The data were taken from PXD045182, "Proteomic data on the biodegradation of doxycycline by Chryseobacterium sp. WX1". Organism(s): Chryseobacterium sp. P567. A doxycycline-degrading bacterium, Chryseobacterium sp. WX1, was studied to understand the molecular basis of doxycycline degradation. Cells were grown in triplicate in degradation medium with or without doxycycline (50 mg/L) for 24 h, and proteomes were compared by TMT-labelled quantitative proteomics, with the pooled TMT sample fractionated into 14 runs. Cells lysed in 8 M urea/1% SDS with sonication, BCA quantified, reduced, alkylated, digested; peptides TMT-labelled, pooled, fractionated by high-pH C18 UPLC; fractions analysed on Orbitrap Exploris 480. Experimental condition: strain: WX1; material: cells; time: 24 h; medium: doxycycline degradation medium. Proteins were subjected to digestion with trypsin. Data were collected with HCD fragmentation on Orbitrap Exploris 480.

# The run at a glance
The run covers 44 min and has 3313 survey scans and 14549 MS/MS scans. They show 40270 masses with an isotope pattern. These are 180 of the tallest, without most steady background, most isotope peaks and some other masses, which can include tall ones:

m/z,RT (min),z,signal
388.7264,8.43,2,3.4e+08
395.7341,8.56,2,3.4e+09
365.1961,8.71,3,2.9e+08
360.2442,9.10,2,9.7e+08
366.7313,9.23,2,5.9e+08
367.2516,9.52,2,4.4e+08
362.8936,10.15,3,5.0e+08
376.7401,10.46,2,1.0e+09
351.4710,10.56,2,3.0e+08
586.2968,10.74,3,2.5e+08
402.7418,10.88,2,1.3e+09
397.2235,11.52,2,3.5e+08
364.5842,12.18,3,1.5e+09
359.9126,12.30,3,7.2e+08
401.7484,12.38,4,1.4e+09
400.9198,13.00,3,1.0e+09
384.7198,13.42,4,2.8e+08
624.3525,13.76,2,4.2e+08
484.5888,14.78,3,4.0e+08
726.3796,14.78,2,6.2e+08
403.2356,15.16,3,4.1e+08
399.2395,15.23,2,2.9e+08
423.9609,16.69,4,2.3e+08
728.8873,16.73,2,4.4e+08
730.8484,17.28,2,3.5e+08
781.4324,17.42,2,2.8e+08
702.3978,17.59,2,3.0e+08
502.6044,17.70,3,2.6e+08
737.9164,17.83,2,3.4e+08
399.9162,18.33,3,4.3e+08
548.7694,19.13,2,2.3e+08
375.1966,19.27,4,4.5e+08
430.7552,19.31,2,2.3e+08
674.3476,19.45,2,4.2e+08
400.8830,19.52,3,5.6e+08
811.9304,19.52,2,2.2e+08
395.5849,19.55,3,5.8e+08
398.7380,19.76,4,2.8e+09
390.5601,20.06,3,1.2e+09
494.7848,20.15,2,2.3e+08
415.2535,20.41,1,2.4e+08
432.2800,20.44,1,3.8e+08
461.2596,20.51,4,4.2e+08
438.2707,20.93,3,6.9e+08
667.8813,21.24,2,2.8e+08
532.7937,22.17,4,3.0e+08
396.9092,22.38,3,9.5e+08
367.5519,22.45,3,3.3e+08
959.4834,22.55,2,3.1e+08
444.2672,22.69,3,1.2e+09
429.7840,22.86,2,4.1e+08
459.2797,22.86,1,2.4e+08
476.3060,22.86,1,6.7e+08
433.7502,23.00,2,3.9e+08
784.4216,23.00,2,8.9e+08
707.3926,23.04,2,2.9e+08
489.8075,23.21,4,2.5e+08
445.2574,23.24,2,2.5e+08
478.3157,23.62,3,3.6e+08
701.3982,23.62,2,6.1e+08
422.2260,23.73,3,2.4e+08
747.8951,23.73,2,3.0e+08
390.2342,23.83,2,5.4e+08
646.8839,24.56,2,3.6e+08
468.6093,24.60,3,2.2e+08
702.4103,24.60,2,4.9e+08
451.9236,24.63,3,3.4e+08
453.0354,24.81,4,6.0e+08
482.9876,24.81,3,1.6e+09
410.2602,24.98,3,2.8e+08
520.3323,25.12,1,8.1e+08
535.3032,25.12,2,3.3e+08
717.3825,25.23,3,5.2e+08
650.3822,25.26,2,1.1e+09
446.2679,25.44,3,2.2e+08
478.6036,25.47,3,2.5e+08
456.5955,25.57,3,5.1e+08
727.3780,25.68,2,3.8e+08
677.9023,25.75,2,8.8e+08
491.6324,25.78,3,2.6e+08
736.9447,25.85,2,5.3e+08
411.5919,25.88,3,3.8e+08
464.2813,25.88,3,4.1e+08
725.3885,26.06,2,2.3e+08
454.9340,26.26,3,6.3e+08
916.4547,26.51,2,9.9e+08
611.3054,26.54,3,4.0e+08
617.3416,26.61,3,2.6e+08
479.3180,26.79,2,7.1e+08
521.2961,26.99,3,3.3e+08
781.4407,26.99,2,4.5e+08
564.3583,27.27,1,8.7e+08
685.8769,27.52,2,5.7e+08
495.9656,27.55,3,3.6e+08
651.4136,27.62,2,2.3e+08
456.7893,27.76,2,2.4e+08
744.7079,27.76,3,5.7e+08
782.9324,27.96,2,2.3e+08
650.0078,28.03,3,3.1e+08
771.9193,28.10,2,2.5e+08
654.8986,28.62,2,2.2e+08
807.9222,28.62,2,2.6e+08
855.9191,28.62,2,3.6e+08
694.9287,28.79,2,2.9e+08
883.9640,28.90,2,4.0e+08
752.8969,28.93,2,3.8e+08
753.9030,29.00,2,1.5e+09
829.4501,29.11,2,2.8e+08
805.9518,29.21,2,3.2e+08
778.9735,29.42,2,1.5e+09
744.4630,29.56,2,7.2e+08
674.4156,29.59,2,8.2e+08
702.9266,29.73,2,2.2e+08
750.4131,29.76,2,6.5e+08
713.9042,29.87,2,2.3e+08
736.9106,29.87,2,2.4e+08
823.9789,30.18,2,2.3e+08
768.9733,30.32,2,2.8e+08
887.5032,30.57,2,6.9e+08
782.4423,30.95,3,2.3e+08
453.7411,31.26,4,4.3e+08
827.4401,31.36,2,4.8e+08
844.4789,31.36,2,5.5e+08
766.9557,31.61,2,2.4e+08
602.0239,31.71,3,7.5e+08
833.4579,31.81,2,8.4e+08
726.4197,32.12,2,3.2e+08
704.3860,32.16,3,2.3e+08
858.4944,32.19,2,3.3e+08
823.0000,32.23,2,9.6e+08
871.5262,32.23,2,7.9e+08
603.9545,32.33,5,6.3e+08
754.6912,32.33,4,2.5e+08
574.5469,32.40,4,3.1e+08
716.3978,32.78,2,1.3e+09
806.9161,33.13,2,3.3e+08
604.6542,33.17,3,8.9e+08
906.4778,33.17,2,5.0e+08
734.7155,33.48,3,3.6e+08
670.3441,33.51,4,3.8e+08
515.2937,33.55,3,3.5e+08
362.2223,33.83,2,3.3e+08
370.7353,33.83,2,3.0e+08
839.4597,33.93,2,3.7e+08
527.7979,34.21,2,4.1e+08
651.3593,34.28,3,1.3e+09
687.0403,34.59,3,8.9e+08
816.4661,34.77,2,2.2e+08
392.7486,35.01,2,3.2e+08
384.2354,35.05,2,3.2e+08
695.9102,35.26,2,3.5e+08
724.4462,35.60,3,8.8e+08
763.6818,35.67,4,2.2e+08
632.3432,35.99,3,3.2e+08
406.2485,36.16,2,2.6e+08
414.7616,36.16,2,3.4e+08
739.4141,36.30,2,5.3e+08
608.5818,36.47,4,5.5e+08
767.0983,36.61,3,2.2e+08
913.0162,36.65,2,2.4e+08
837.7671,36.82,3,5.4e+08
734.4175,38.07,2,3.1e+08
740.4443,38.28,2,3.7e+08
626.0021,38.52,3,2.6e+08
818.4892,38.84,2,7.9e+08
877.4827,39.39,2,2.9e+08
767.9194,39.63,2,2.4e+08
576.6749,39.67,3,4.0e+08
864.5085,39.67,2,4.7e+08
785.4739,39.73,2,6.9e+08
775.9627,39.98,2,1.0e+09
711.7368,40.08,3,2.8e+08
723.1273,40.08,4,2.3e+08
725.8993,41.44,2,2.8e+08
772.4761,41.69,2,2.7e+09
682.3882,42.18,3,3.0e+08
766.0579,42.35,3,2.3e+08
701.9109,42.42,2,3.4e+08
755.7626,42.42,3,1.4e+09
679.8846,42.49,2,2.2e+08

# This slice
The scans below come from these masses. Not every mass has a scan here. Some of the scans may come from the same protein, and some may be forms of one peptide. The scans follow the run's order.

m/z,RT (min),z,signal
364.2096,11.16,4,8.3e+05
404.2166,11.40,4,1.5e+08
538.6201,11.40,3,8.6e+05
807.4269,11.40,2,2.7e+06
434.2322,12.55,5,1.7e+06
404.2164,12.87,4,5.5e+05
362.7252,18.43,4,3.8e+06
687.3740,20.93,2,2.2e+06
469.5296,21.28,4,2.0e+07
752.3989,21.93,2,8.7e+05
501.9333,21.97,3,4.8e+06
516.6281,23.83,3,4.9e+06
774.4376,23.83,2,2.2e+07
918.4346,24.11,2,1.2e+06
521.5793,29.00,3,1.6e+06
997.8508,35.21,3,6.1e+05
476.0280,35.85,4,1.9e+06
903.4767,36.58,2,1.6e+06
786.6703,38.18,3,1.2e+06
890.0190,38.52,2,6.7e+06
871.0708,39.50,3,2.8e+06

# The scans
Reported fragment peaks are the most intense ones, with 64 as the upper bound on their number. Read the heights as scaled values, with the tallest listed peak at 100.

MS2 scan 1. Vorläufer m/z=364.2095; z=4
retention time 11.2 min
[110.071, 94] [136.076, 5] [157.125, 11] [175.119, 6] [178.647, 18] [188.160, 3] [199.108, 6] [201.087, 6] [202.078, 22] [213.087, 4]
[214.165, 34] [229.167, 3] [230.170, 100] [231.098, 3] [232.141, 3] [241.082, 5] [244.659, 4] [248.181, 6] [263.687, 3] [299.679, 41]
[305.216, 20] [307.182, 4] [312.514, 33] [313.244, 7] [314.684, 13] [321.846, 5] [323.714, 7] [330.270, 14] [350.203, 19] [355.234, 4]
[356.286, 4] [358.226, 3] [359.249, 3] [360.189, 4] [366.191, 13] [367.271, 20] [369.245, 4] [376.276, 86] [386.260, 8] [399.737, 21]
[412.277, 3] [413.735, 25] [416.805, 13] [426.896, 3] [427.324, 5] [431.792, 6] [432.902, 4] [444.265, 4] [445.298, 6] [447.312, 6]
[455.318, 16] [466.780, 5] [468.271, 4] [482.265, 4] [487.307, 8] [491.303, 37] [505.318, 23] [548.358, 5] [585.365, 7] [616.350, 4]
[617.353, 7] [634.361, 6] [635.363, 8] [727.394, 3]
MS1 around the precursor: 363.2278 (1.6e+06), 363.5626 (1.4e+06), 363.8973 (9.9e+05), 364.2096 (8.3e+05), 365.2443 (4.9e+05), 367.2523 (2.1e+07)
Peptide candidates: {"(tmt)-RPDEVHDK(tmt)": "98%"}
Annotated peaks: 110.071 is imm(H), 230.170 is intact tag, 299.679 is b3²⁺, 314.684 is y3²⁺, 321.846 is b6³⁺, 359.249 is y1-NH3, 360.189 is b7³⁺, 376.276 is y1, 413.735 is b5²⁺, 482.265 is b6²⁺, 491.303 is y2, 727.394 is b4

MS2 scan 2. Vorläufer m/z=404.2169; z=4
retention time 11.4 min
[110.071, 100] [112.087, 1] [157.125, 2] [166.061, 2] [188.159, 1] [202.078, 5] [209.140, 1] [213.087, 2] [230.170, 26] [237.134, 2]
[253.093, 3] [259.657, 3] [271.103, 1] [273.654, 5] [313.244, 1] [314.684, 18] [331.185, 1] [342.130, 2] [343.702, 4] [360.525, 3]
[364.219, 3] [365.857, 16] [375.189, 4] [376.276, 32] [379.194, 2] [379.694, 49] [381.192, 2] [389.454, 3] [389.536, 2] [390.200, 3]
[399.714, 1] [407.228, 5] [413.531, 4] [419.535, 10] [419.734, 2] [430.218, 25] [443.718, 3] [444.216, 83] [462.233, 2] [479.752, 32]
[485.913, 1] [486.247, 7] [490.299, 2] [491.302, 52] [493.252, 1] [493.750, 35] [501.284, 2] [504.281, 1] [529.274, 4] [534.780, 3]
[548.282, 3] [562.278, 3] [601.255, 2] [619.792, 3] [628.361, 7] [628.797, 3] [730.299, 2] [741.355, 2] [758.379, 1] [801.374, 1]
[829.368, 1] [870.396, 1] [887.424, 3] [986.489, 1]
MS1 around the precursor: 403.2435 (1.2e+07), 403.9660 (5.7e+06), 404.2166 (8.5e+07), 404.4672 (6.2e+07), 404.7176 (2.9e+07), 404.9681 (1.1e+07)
Compared with scan 1, this peptide measures about 160.03 Da heavier. The peaks in common include that scan's y1, y2 and y3²⁺. Moved by the same mass, divided by the ion's charge: that scan's b3²⁺ to 379.694 (b4²⁺ here), b4 to 887.424 (b5 here), b5²⁺ to 493.750 (b6²⁺ here), b6²⁺ to 562.278 (b7²⁺ here), b6³⁺ to 375.189 (b7³⁺ here).
Peptide candidates: {"(tmt)-C(cam)RPDEVHDK(tmt)": "99%"}
Annotated peaks: 110.071 is imm(H), 112.087 is imm(R-NH3), 209.140 is internal VH-CO, 213.087 is internal PD, 230.170 is intact tag, 237.134 is internal VH, 253.093 is internal HD, 273.654 is b2²⁺, 314.684 is y3²⁺, 342.130 is internal PDE, 364.219 is y4²⁺, 375.189 is b7³⁺, 376.276 is y1, 379.694 is b4²⁺, 390.200 is b1, 399.714 is parent-H2O⁴⁺, 413.531 is b8³⁺, 419.734 is y5-H2O²⁺, 444.216 is b5²⁺, 491.302 is y2, 493.750 is b6²⁺, 529.274 is b2-NH3, 534.780 is y7²⁺, 562.278 is b7²⁺, 619.792 is b8²⁺, 628.361 is y3, 741.355 is b4-NH3, 758.379 is b4, 870.396 is b5-NH3, 887.424 is b5, 986.489 is b6

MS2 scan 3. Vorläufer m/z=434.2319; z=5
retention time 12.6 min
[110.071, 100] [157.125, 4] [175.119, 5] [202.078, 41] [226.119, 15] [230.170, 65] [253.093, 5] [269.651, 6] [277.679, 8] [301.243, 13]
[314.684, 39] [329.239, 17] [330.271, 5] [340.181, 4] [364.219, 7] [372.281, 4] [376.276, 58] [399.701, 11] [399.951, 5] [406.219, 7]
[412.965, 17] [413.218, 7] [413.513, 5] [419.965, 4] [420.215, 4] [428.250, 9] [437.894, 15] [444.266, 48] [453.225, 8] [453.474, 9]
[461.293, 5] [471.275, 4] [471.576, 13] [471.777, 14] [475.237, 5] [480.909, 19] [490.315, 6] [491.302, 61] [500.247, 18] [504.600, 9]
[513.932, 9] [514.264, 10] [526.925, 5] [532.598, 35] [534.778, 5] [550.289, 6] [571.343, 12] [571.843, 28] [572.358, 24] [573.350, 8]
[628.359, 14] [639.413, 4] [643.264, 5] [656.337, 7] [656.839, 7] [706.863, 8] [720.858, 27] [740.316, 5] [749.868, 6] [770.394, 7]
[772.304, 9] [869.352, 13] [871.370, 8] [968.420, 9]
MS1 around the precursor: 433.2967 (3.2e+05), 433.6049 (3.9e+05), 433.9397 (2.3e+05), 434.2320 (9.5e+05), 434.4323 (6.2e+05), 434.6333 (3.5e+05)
Against scan 2, this peptide measures about 553.28 Da heavier. The peaks in common include scan 2's y1, y2, y3, y3²⁺, y4²⁺ and y7²⁺. Shifted by that mass, divided by the ion's charge: that scan's b4²⁺ to 656.337 (b9²⁺ here), b5²⁺ to 720.858 (b10²⁺ here), b6²⁺ to 770.394 (b11²⁺ here).
Peptide candidates: {"VDK(tmt)PNC(cam)RPDEVHDK(tmt)": "99%"}
Annotated peaks: 110.071 is imm(H), 230.170 is intact tag, 253.093 is internal HD, 277.679 is b3-H2O²⁺, 314.684 is y3²⁺, 364.219 is y4²⁺, 376.276 is y1, 437.894 is b9³⁺, 480.909 is b10³⁺, 491.302 is y2, 500.247 is y10³⁺, 513.932 is b11³⁺, 514.264 is b11³⁺ 13C, 532.598 is y11³⁺, 534.778 is y7²⁺, 572.358 is b3, 628.359 is y3, 656.337 is b9²⁺, 656.839 is b9²⁺ 13C, 720.858 is b10²⁺, 740.316 is internal PNC(cam)RPD, 749.868 is y10²⁺, 770.394 is b11²⁺

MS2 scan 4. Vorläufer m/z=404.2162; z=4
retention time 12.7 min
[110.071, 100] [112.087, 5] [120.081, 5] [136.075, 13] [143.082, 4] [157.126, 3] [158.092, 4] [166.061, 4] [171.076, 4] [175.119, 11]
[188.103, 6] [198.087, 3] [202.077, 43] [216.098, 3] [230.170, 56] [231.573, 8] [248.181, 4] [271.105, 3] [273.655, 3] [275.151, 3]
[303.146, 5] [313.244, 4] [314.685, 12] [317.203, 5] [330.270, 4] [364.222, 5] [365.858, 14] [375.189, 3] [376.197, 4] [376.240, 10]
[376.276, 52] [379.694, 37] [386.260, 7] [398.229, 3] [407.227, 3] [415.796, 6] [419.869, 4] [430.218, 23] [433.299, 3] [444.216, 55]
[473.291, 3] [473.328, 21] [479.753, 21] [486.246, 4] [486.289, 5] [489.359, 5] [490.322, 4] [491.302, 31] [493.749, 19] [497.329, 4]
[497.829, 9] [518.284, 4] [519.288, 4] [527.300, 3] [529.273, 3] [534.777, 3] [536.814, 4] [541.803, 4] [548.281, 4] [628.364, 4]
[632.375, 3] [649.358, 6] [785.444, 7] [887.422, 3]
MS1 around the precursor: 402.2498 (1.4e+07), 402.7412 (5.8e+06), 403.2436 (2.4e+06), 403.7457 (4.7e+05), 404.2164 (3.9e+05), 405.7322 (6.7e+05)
Same precursor as scan 2. Recurring here: that scan's b6²⁺, b7³⁺, y1, y2, y3, y3²⁺, y4²⁺ and y7²⁺.
Peptide candidates: {"(tmt)-C(cam)RPDEVHDK(tmt)": "99%"}
Annotated peaks: 110.071 is imm(H), 112.087 is imm(R-NH3), 230.170 is intact tag, 273.655 is b2²⁺, 314.685 is y3²⁺, 364.222 is y4²⁺, 375.189 is b7³⁺, 376.276 is y1, 379.694 is b4²⁺, 444.216 is b5²⁺, 473.291 is y2-H2O, 491.302 is y2, 493.749 is b6²⁺, 529.273 is b2-NH3, 534.777 is y7²⁺, 628.364 is y3, 887.422 is b5

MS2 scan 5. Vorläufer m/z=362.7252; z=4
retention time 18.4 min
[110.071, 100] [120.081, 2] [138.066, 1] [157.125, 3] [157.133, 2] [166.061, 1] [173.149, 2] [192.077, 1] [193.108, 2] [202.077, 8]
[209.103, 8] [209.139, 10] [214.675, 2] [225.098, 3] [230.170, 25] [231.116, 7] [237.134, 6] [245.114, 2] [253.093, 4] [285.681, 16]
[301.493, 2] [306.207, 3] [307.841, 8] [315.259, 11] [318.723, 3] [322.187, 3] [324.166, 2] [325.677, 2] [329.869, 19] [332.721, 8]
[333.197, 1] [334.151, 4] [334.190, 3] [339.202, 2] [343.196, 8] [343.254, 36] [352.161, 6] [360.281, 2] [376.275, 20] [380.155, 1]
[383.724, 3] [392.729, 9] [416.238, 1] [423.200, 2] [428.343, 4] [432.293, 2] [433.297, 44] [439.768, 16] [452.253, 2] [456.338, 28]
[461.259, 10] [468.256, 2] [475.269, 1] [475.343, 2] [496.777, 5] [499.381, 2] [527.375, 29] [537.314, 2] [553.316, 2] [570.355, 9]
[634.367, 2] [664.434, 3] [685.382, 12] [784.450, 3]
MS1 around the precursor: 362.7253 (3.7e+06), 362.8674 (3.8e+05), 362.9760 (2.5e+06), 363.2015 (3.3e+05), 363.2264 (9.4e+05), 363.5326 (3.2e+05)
Peptide candidates: {"(tmt)-IIAHVDHGK(tmt)": "99%"}
Annotated peaks: 110.071 is imm(H), 209.103 is internal AH, 209.139 is internal HV-CO, 225.098 is internal DH-CO, 230.170 is intact tag, 237.134 is internal HV, 253.093 is internal DH, 285.681 is y3²⁺, 307.841 is y6³⁺, 315.259 is a1, 322.187 is internal IAH, 332.721 is b4²⁺, 334.190 is y4-H2O²⁺, 339.202 is b7³⁺, 343.196 is y4²⁺, 343.254 is b1, 352.161 is internal HVD, 376.275 is y1, 383.724 is y5-H2O²⁺, 392.729 is y5²⁺, 423.200 is internal AHVD, 428.343 is a2, 433.297 is y2, 439.768 is b6²⁺, 452.253 is y6-H2O²⁺, 456.338 is b2, 461.259 is y6²⁺, 496.777 is y7²⁺, 499.381 is a3, 527.375 is b3, 553.316 is y8²⁺, 570.355 is y3, 664.434 is b4, 685.382 is y4, 784.450 is y5

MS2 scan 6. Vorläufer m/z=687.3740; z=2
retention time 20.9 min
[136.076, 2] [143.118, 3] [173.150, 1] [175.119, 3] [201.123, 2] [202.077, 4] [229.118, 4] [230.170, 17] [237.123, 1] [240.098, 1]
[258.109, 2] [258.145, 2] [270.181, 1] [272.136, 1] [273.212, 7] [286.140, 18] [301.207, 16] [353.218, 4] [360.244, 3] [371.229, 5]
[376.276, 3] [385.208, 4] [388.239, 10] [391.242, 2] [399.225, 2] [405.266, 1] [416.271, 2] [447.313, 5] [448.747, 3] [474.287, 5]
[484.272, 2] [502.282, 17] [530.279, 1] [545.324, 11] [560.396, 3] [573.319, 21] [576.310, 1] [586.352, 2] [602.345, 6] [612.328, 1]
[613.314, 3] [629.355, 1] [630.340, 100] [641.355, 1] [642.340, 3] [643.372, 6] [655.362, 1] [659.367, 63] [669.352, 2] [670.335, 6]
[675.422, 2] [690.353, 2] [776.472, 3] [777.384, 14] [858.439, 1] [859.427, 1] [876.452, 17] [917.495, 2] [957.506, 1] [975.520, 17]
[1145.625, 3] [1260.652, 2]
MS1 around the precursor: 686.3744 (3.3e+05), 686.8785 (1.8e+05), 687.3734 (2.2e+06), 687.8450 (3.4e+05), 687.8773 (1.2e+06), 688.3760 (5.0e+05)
Peptide candidates: {"IDGIVVSNTSVNR": "99%"}
Annotated peaks: 175.119 is y1, 201.123 is a2, 229.118 is b2, 258.145 is a3, 270.181 is internal GIV, 272.136 is y2-NH3, 286.140 is b3, 371.229 is a4, 385.208 is internal DGIV, 399.225 is b4, 573.319 is y11²⁺, 576.310 is y5, 690.353 is y6, 777.384 is y7, 858.439 is y8-H2O, 859.427 is y8-NH3, 876.452 is y8, 957.506 is y9-H2O, 975.520 is y9, 1145.625 is y11, 1260.652 is y12

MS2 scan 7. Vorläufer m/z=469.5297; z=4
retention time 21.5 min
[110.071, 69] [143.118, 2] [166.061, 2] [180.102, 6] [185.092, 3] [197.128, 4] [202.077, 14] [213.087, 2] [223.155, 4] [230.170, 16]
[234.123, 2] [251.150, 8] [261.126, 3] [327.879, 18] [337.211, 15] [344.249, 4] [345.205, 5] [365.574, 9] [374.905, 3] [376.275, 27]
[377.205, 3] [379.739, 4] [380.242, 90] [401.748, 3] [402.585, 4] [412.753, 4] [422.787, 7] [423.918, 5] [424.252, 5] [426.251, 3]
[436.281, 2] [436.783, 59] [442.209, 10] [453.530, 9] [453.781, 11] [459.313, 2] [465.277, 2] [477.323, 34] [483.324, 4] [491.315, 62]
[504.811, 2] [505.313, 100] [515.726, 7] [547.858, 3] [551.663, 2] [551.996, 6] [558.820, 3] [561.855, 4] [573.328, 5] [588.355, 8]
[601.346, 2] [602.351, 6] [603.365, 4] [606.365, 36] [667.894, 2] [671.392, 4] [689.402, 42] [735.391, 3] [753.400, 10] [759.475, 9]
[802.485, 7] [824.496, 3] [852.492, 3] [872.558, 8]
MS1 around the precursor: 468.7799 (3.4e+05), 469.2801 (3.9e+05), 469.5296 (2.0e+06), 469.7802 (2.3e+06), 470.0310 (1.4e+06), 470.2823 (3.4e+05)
Peptide candidates: {"(tmt)-K(tmt)GDLHIM(ox)ETK(tmt)": "95%"}
Annotated peaks: 110.071 is imm(H), 223.155 is internal LH-CO, 230.170 is intact tag, 251.150 is internal LH, 261.126 is internal IM(ox), 337.211 is b5³⁺, 345.205 is y4-CH4SO²⁺, 374.905 is b6³⁺, 376.275 is y1, 377.205 is y4²⁺, 380.242 is b3²⁺, 423.918 is b7³⁺, 424.252 is b7³⁺ 13C, 436.783 is b4²⁺, 453.530 is parent-CH4SO⁴⁺, 453.781 is parent-CH4SO⁴⁺ 13C, 459.313 is y2-H2O, 465.277 is parent-NH3⁴⁺, 477.323 is y2, 505.313 is b5²⁺, 558.820 is y7²⁺, 561.855 is b6²⁺, 588.355 is y3-H2O, 606.365 is y3, 689.402 is y4-CH4SO, 735.391 is y4-H2O, 753.400 is y4, 759.475 is b3, 802.485 is y5-CH4SO, 872.558 is b4

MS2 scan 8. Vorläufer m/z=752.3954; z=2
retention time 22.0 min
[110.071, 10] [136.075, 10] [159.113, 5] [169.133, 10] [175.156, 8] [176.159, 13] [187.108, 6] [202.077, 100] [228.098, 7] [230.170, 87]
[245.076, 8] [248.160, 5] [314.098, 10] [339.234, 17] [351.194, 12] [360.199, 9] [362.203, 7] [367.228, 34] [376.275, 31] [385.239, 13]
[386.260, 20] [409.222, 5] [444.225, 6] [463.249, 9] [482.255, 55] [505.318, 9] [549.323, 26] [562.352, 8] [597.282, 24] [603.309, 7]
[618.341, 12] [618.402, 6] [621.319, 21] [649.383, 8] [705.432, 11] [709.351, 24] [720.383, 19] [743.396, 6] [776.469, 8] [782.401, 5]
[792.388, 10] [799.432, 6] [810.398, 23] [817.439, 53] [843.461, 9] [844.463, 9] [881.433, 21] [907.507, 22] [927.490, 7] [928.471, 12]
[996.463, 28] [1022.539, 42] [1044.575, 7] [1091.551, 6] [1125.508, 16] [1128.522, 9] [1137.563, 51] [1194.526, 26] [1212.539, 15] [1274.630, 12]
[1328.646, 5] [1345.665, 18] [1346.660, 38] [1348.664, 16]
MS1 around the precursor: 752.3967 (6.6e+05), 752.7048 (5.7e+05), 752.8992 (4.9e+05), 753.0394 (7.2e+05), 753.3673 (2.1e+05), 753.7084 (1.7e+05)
Peptide candidates: {"(tmt)-HN(deam)DMASLEK(tmt)": "99%"}
Annotated peaks: 110.071 is imm(H), 230.170 is intact tag, 339.234 is a1, 367.228 is b1, 376.275 is y1, 482.255 is b2, 505.318 is y2, 597.282 is b3, 618.402 is y3, 705.432 is y4, 743.396 is parent-H2O²⁺, 776.469 is y5, 907.507 is y6, 1022.539 is y7, 1128.522 is b8, 1137.563 is y8

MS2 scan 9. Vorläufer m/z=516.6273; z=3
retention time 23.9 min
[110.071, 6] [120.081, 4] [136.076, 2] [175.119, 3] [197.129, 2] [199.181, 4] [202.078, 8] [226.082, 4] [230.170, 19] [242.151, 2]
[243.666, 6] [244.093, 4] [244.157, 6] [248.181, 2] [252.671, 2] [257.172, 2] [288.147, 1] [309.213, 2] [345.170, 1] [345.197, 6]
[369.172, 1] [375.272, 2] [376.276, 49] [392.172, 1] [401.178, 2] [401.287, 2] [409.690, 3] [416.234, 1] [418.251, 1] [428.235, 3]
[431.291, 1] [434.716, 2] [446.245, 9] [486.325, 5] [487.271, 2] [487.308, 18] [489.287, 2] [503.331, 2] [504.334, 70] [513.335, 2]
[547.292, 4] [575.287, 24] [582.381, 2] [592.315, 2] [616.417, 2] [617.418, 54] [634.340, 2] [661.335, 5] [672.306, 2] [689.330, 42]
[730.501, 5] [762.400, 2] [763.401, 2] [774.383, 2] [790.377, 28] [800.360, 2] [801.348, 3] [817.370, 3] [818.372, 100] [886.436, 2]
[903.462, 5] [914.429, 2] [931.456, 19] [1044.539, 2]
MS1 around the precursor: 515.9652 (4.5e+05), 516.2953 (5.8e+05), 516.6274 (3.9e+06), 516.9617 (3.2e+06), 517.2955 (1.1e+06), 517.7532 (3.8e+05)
Peptide candidates: {"(tmt)-DTENEIIQK(tmt)": "99%"}
Annotated peaks: 226.082 is internal EN-H2O, 230.170 is intact tag, 242.151 is internal IQ, 244.093 is internal EN, 244.157 is y2-NH3²⁺, 252.671 is y2²⁺, 309.213 is y3²⁺, 345.197 is b1, 376.276 is y1, 418.251 is a2, 428.235 is b2-H2O, 446.245 is b2, 486.325 is y2-H2O, 487.308 is y2-NH3, 504.334 is y2, 547.292 is a3, 575.287 is b3, 617.418 is y3, 661.335 is a4, 672.306 is b4-NH3, 689.330 is b4, 730.501 is y4, 790.377 is a5, 800.360 is b5-H2O, 801.348 is b5-NH3, 818.372 is b5, 903.462 is a6, 914.429 is b6-NH3, 931.456 is b6, 1044.539 is b7

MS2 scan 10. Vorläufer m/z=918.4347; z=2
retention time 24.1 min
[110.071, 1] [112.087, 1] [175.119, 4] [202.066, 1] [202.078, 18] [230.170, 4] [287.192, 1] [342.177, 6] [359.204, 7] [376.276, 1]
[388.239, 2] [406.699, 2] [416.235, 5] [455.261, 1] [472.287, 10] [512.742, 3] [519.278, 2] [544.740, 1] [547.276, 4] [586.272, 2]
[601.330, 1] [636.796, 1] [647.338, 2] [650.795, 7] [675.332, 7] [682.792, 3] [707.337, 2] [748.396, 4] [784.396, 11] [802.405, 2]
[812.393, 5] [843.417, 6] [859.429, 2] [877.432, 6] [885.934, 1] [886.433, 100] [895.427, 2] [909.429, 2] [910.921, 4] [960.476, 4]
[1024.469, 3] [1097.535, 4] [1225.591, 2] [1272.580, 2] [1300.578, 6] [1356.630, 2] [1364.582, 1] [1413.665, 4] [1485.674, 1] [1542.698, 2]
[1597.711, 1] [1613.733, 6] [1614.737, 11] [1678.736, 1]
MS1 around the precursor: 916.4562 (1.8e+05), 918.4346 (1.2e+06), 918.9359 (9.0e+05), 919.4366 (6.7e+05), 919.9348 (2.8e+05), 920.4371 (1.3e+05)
Peptide candidates: {"(tmt)-GEMQHM(ox)EFEIPSR": "99%"}
Annotated peaks: 110.071 is imm(H), 112.087 is imm(R-NH3), 175.119 is y1, 230.170 is intact tag, 287.192 is b1, 342.177 is y3-NH3, 359.204 is y3, 388.239 is a2, 416.235 is b2, 455.261 is y4-NH3, 472.287 is y4, 512.742 is y8²⁺, 519.278 is a3, 544.740 is b7²⁺, 547.276 is b3, 601.330 is y5, 636.796 is y10-NH3²⁺, 647.338 is a4, 675.332 is b4, 682.792 is b9²⁺, 748.396 is y6, 784.396 is a5, 812.393 is b5, 859.429 is y7-H2O, 877.432 is y7, 886.433 is parent-CH4SO²⁺, 895.427 is b6-CH4SO, 909.429 is parent-H2O²⁺, 960.476 is y8-CH4SO, 1024.469 is y8, 1097.535 is y9-CH4SO, 1225.591 is y10-CH4SO, 1272.580 is y10-NH3, 1300.578 is b9-CH4SO, 1356.630 is y11-CH4SO, 1364.582 is b9, 1413.665 is b10-CH4SO, 1485.674 is y12-CH4SO

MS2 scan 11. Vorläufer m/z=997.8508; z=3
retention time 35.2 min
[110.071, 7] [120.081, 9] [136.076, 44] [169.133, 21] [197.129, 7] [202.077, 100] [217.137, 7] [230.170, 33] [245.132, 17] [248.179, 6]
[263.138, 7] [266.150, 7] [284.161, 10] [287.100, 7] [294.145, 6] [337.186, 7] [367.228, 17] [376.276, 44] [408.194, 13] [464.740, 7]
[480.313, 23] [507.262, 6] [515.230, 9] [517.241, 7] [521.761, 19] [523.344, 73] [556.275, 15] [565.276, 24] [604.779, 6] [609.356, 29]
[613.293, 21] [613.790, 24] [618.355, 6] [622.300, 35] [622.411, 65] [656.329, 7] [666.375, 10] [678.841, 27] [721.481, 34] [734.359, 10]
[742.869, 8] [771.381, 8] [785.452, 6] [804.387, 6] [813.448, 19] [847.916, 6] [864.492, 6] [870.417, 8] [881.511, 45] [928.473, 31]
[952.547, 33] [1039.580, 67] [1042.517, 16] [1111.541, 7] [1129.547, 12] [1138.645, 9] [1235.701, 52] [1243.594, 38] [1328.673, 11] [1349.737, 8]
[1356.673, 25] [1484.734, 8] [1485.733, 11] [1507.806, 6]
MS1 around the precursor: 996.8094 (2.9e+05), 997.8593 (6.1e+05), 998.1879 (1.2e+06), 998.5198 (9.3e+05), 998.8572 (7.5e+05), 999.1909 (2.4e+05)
Peptide candidates: {"(tmt)-HIEGFDNSNIQGTNPVSAC(cam)VVFK(tmt)": "99%"}
Annotated peaks: 110.071 is imm(H), 120.081 is imm(F), 169.133 is internal PV-CO, 197.129 is internal PV, 230.170 is intact tag, 266.150 is internal PVS-H2O, 284.161 is internal PVS, 367.228 is b1, 376.276 is y1, 464.740 is b6²⁺, 480.313 is b2, 515.230 is internal PVSAC(cam), 521.761 is b7²⁺, 523.344 is y2, 556.275 is b8-H2O²⁺, 565.276 is b8²⁺, 609.356 is b3, 613.293 is b9-H2O²⁺, 613.790 is b9-NH3²⁺, 618.355 is y9²⁺, 622.300 is b9²⁺, 622.411 is y3, 666.375 is b4, 678.841 is b10²⁺, 721.481 is y4, 734.359 is b11-NH3²⁺, 742.869 is b11²⁺, 771.381 is b12²⁺, 785.452 is a5, 813.448 is b5, 864.492 is y5-NH3, 870.417 is b14-NH3²⁺, 881.511 is y5, 928.473 is b6, 952.547 is y6, 1039.580 is y7, 1042.517 is b7, 1111.541 is b8-H2O, 1129.547 is b8, 1138.645 is y8, 1235.701 is y9, 1243.594 is b9, 1328.673 is a10, 1349.737 is y10, 1356.673 is b10, 1484.734 is b11, 1485.733 is b11 13C, 1507.806 is y12

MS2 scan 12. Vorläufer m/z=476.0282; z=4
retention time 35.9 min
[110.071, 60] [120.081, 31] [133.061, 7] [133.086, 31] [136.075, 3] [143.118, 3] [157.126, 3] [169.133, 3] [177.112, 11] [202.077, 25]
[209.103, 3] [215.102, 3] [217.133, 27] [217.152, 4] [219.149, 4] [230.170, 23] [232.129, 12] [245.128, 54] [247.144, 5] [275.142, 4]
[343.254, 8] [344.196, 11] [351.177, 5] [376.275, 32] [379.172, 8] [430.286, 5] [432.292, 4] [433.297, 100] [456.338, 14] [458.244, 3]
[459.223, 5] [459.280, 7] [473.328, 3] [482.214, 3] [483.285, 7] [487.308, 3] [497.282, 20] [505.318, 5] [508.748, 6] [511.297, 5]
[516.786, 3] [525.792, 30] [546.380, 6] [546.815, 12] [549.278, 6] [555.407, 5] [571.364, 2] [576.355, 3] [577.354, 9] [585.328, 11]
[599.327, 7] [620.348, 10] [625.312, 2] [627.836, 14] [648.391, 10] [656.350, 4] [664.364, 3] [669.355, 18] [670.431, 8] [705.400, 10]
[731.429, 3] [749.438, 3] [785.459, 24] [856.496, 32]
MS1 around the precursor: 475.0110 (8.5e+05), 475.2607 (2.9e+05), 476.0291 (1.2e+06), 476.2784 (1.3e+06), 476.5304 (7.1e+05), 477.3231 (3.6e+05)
Peptide candidates: {"(tmt)-LLVDDAHGFGTLGK(tmt)": "99%"}
Annotated peaks: 110.071 is imm(H), 120.081 is imm(F), 209.103 is internal AH, 215.102 is internal VD, 217.152 is y2²⁺, 230.170 is intact tag, 343.254 is b1, 376.275 is y1, 433.297 is y2, 456.338 is b2, 497.282 is b7²⁺, 516.786 is b8-H2O²⁺, 525.792 is b8²⁺, 546.380 is y3, 555.407 is b3, 599.327 is b9²⁺, 627.836 is b10²⁺, 669.355 is b11-H2O²⁺, 670.431 is b4, 785.459 is b5, 856.496 is b6

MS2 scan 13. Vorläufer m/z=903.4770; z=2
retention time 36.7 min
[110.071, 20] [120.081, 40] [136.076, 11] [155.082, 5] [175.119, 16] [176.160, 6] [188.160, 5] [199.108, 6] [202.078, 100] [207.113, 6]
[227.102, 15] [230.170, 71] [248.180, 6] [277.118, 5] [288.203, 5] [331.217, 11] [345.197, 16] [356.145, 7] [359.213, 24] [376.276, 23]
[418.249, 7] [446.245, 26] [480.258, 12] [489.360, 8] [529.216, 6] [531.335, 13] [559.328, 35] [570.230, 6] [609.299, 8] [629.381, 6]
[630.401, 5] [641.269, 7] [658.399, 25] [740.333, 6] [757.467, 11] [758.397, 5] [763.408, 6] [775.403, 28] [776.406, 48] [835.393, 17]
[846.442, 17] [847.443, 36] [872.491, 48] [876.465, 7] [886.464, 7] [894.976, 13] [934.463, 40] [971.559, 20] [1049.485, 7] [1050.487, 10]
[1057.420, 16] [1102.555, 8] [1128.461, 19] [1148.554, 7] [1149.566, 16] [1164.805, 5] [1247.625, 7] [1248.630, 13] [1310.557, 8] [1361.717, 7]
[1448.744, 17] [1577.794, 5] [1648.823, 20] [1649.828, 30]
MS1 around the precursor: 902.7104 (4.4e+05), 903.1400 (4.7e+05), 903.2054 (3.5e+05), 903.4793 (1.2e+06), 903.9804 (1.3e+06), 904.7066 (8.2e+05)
Peptide candidates: {"(tmt)-ESLVVDVPEEFASR": "99%"}
Annotated peaks: 120.081 is imm(F), 175.119 is y1, 230.170 is intact tag, 331.217 is a1, 356.145 is internal PEE, 359.213 is b1, 418.249 is a2, 446.245 is b2, 480.258 is y4, 531.335 is a3, 559.328 is b3, 609.299 is y5, 630.401 is a4, 658.399 is b4, 757.467 is b5, 835.393 is y7, 872.491 is b6, 934.463 is y8, 971.559 is b7, 1049.485 is y9, 1148.554 is y10, 1247.625 is y11

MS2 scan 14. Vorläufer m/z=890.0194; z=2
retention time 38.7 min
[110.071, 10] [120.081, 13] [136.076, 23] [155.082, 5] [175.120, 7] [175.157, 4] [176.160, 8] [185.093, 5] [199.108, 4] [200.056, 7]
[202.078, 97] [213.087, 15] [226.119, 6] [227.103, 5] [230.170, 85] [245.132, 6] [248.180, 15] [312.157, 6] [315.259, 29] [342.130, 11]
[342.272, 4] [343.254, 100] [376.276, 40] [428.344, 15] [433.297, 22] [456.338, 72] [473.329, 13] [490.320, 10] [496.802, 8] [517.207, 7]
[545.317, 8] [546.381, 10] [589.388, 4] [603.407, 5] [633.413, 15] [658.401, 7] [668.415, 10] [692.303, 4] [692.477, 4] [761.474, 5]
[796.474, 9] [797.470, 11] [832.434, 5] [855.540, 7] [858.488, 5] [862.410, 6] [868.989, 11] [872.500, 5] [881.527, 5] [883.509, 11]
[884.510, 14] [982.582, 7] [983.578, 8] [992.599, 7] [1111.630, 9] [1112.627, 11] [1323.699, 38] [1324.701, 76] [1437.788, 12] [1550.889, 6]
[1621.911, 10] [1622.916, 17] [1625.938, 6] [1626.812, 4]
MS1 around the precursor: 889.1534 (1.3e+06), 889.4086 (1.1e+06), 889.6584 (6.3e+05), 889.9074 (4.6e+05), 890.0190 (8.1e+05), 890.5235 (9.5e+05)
Peptide candidates: {"(tmt)-LIPDEVSYSLGK(tmt)": "99%"}
Annotated peaks: 136.076 is imm(Y), 185.093 is internal PD-CO, 213.087 is internal PD, 230.170 is intact tag, 315.259 is a1, 342.130 is internal PDE, 343.254 is b1, 376.276 is y1, 428.344 is a2, 433.297 is y2, 456.338 is b2, 546.381 is y3, 633.413 is y4, 668.415 is b4, 796.474 is y5, 883.509 is y6, 982.582 is y7, 983.578 is y7 13C, 1111.630 is y8, 1112.627 is y8 13C, 1323.699 is y10

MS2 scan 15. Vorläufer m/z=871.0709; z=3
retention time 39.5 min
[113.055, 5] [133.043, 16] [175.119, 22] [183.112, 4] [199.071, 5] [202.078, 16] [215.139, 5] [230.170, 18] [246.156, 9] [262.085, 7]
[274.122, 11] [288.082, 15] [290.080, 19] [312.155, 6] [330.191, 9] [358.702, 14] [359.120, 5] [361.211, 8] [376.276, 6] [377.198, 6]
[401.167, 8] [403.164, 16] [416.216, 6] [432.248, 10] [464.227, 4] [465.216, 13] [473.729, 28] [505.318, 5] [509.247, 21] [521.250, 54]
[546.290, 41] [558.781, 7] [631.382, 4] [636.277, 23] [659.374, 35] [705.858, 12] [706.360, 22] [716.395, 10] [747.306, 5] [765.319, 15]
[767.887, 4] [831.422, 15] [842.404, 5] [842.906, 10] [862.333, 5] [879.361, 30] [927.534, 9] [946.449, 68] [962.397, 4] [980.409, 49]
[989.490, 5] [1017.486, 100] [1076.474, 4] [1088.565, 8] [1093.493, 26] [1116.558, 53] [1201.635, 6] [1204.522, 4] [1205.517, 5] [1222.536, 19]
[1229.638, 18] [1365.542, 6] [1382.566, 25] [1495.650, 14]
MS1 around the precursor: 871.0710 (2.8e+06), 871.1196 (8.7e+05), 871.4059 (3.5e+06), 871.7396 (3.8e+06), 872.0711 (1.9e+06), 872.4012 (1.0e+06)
Peptide candidates: {"(tmt)-MANLGDDAVLC(cam)ELTNEDGSMAR": "99%"}
Annotated peaks: 133.043 is imm(C(cam)), 175.119 is y1, 215.139 is internal LT, 230.170 is intact tag, 246.156 is y2, 262.085 is internal C(cam)E-CO, 274.122 is internal LC(cam), 288.082 is internal GDD, 290.080 is internal C(cam)E, 359.120 is internal NED, 361.211 is b1, 377.198 is y3, 401.167 is internal LGDD, 403.164 is internal LC(cam)E, 432.248 is b2, 464.227 is y4, 521.250 is y5, 546.290 is b3, 631.382 is a4, 636.277 is y6, 659.374 is b4, 716.395 is b5, 747.306 is y7-H2O, 765.319 is y7, 831.422 is b6, 862.333 is y8-NH3, 879.361 is y8, 946.449 is b7, 962.397 is y9-H2O, 980.409 is y9, 989.490 is a8, 1017.486 is b8, 1076.474 is y10-NH3, 1088.565 is a9, 1093.493 is y10, 1116.558 is b9, 1204.522 is y11-H2O, 1205.517 is y11-NH3, 1222.536 is y11, 1229.638 is b10, 1365.542 is y12-NH3, 1382.566 is y12, 1495.650 is y13

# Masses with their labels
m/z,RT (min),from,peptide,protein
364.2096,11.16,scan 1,(tmt)-RPDEVHDK(tmt),typA
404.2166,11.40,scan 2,(tmt)-C(cam)RPDEVHDK(tmt),typA
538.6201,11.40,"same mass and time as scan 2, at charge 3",(tmt)-C(cam)RPDEVHDK(tmt),typA
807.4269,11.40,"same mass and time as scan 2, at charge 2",(tmt)-C(cam)RPDEVHDK(tmt),typA
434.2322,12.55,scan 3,VDK(tmt)PNC(cam)RPDEVHDK(tmt),typA
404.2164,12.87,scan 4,(tmt)-C(cam)RPDEVHDK(tmt),typA
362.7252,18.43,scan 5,(tmt)-IIAHVDHGK(tmt),typA
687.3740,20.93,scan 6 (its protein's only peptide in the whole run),IDGIVVSNTSVNR,pyrD (rests on one peptide)
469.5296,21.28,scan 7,(tmt)-K(tmt)GDLHIM(ox)ETK(tmt),typA
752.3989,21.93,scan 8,(tmt)-HN(deam)DMASLEK(tmt),Pyridoxal phosphate-dependent aminotransferase family protein (A0A411DMY8)
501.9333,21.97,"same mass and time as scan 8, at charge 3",(tmt)-HN(deam)DMASLEK(tmt),Pyridoxal phosphate-dependent aminotransferase family protein (A0A411DMY8)
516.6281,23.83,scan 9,(tmt)-DTENEIIQK(tmt),3'-5' exonuclease (A0A1Z3W5R7)
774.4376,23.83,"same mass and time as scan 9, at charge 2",(tmt)-DTENEIIQK(tmt),3'-5' exonuclease (A0A1Z3W5R7)
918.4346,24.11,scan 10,(tmt)-GEMQHM(ox)EFEIPSR,typA
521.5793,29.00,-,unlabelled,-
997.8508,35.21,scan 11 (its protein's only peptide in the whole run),(tmt)-HIEGFDNSNIQGTNPVSAC(cam)VVFK(tmt),uvrC (rests on one peptide)
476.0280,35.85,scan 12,(tmt)-LLVDDAHGFGTLGK(tmt),Pyridoxal phosphate-dependent aminotransferase family protein (A0A411DMY8)
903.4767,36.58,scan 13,(tmt)-ESLVVDVPEEFASR,typA
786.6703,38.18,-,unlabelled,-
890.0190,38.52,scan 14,(tmt)-LIPDEVSYSLGK(tmt),3'-5' exonuclease (A0A1Z3W5R7)
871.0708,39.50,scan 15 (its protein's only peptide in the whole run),(tmt)-MANLGDDAVLC(cam)ELTNEDGSMAR,ribB (rests on one peptide)

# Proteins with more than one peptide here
- Scans 1, 2, 3, 4, 5, 7, 10 and 13: 7 peptides of Large ribosomal subunit assembly factor BipA (typA, A0A411DHI4, Chryseobacterium indologenes). These scans cover residues 9-17, 129-142, 398-411 and 420-442 of its 601 residues.
- Scans 8 and 12: 2 peptides of Pyridoxal phosphate-dependent aminotransferase family protein (EU348_11290, A0A411DMY8, Chryseobacterium indologenes). These scans cover residues 158-166 and 213-226 of its 424 residues.
- Scans 9 and 14: 2 peptides of 3'-5' exonuclease (EG352_14140, A0A1Z3W5R7, Chryseobacterium indologenes). These scans cover residues 120-131 and 164-172 of its 407 residues.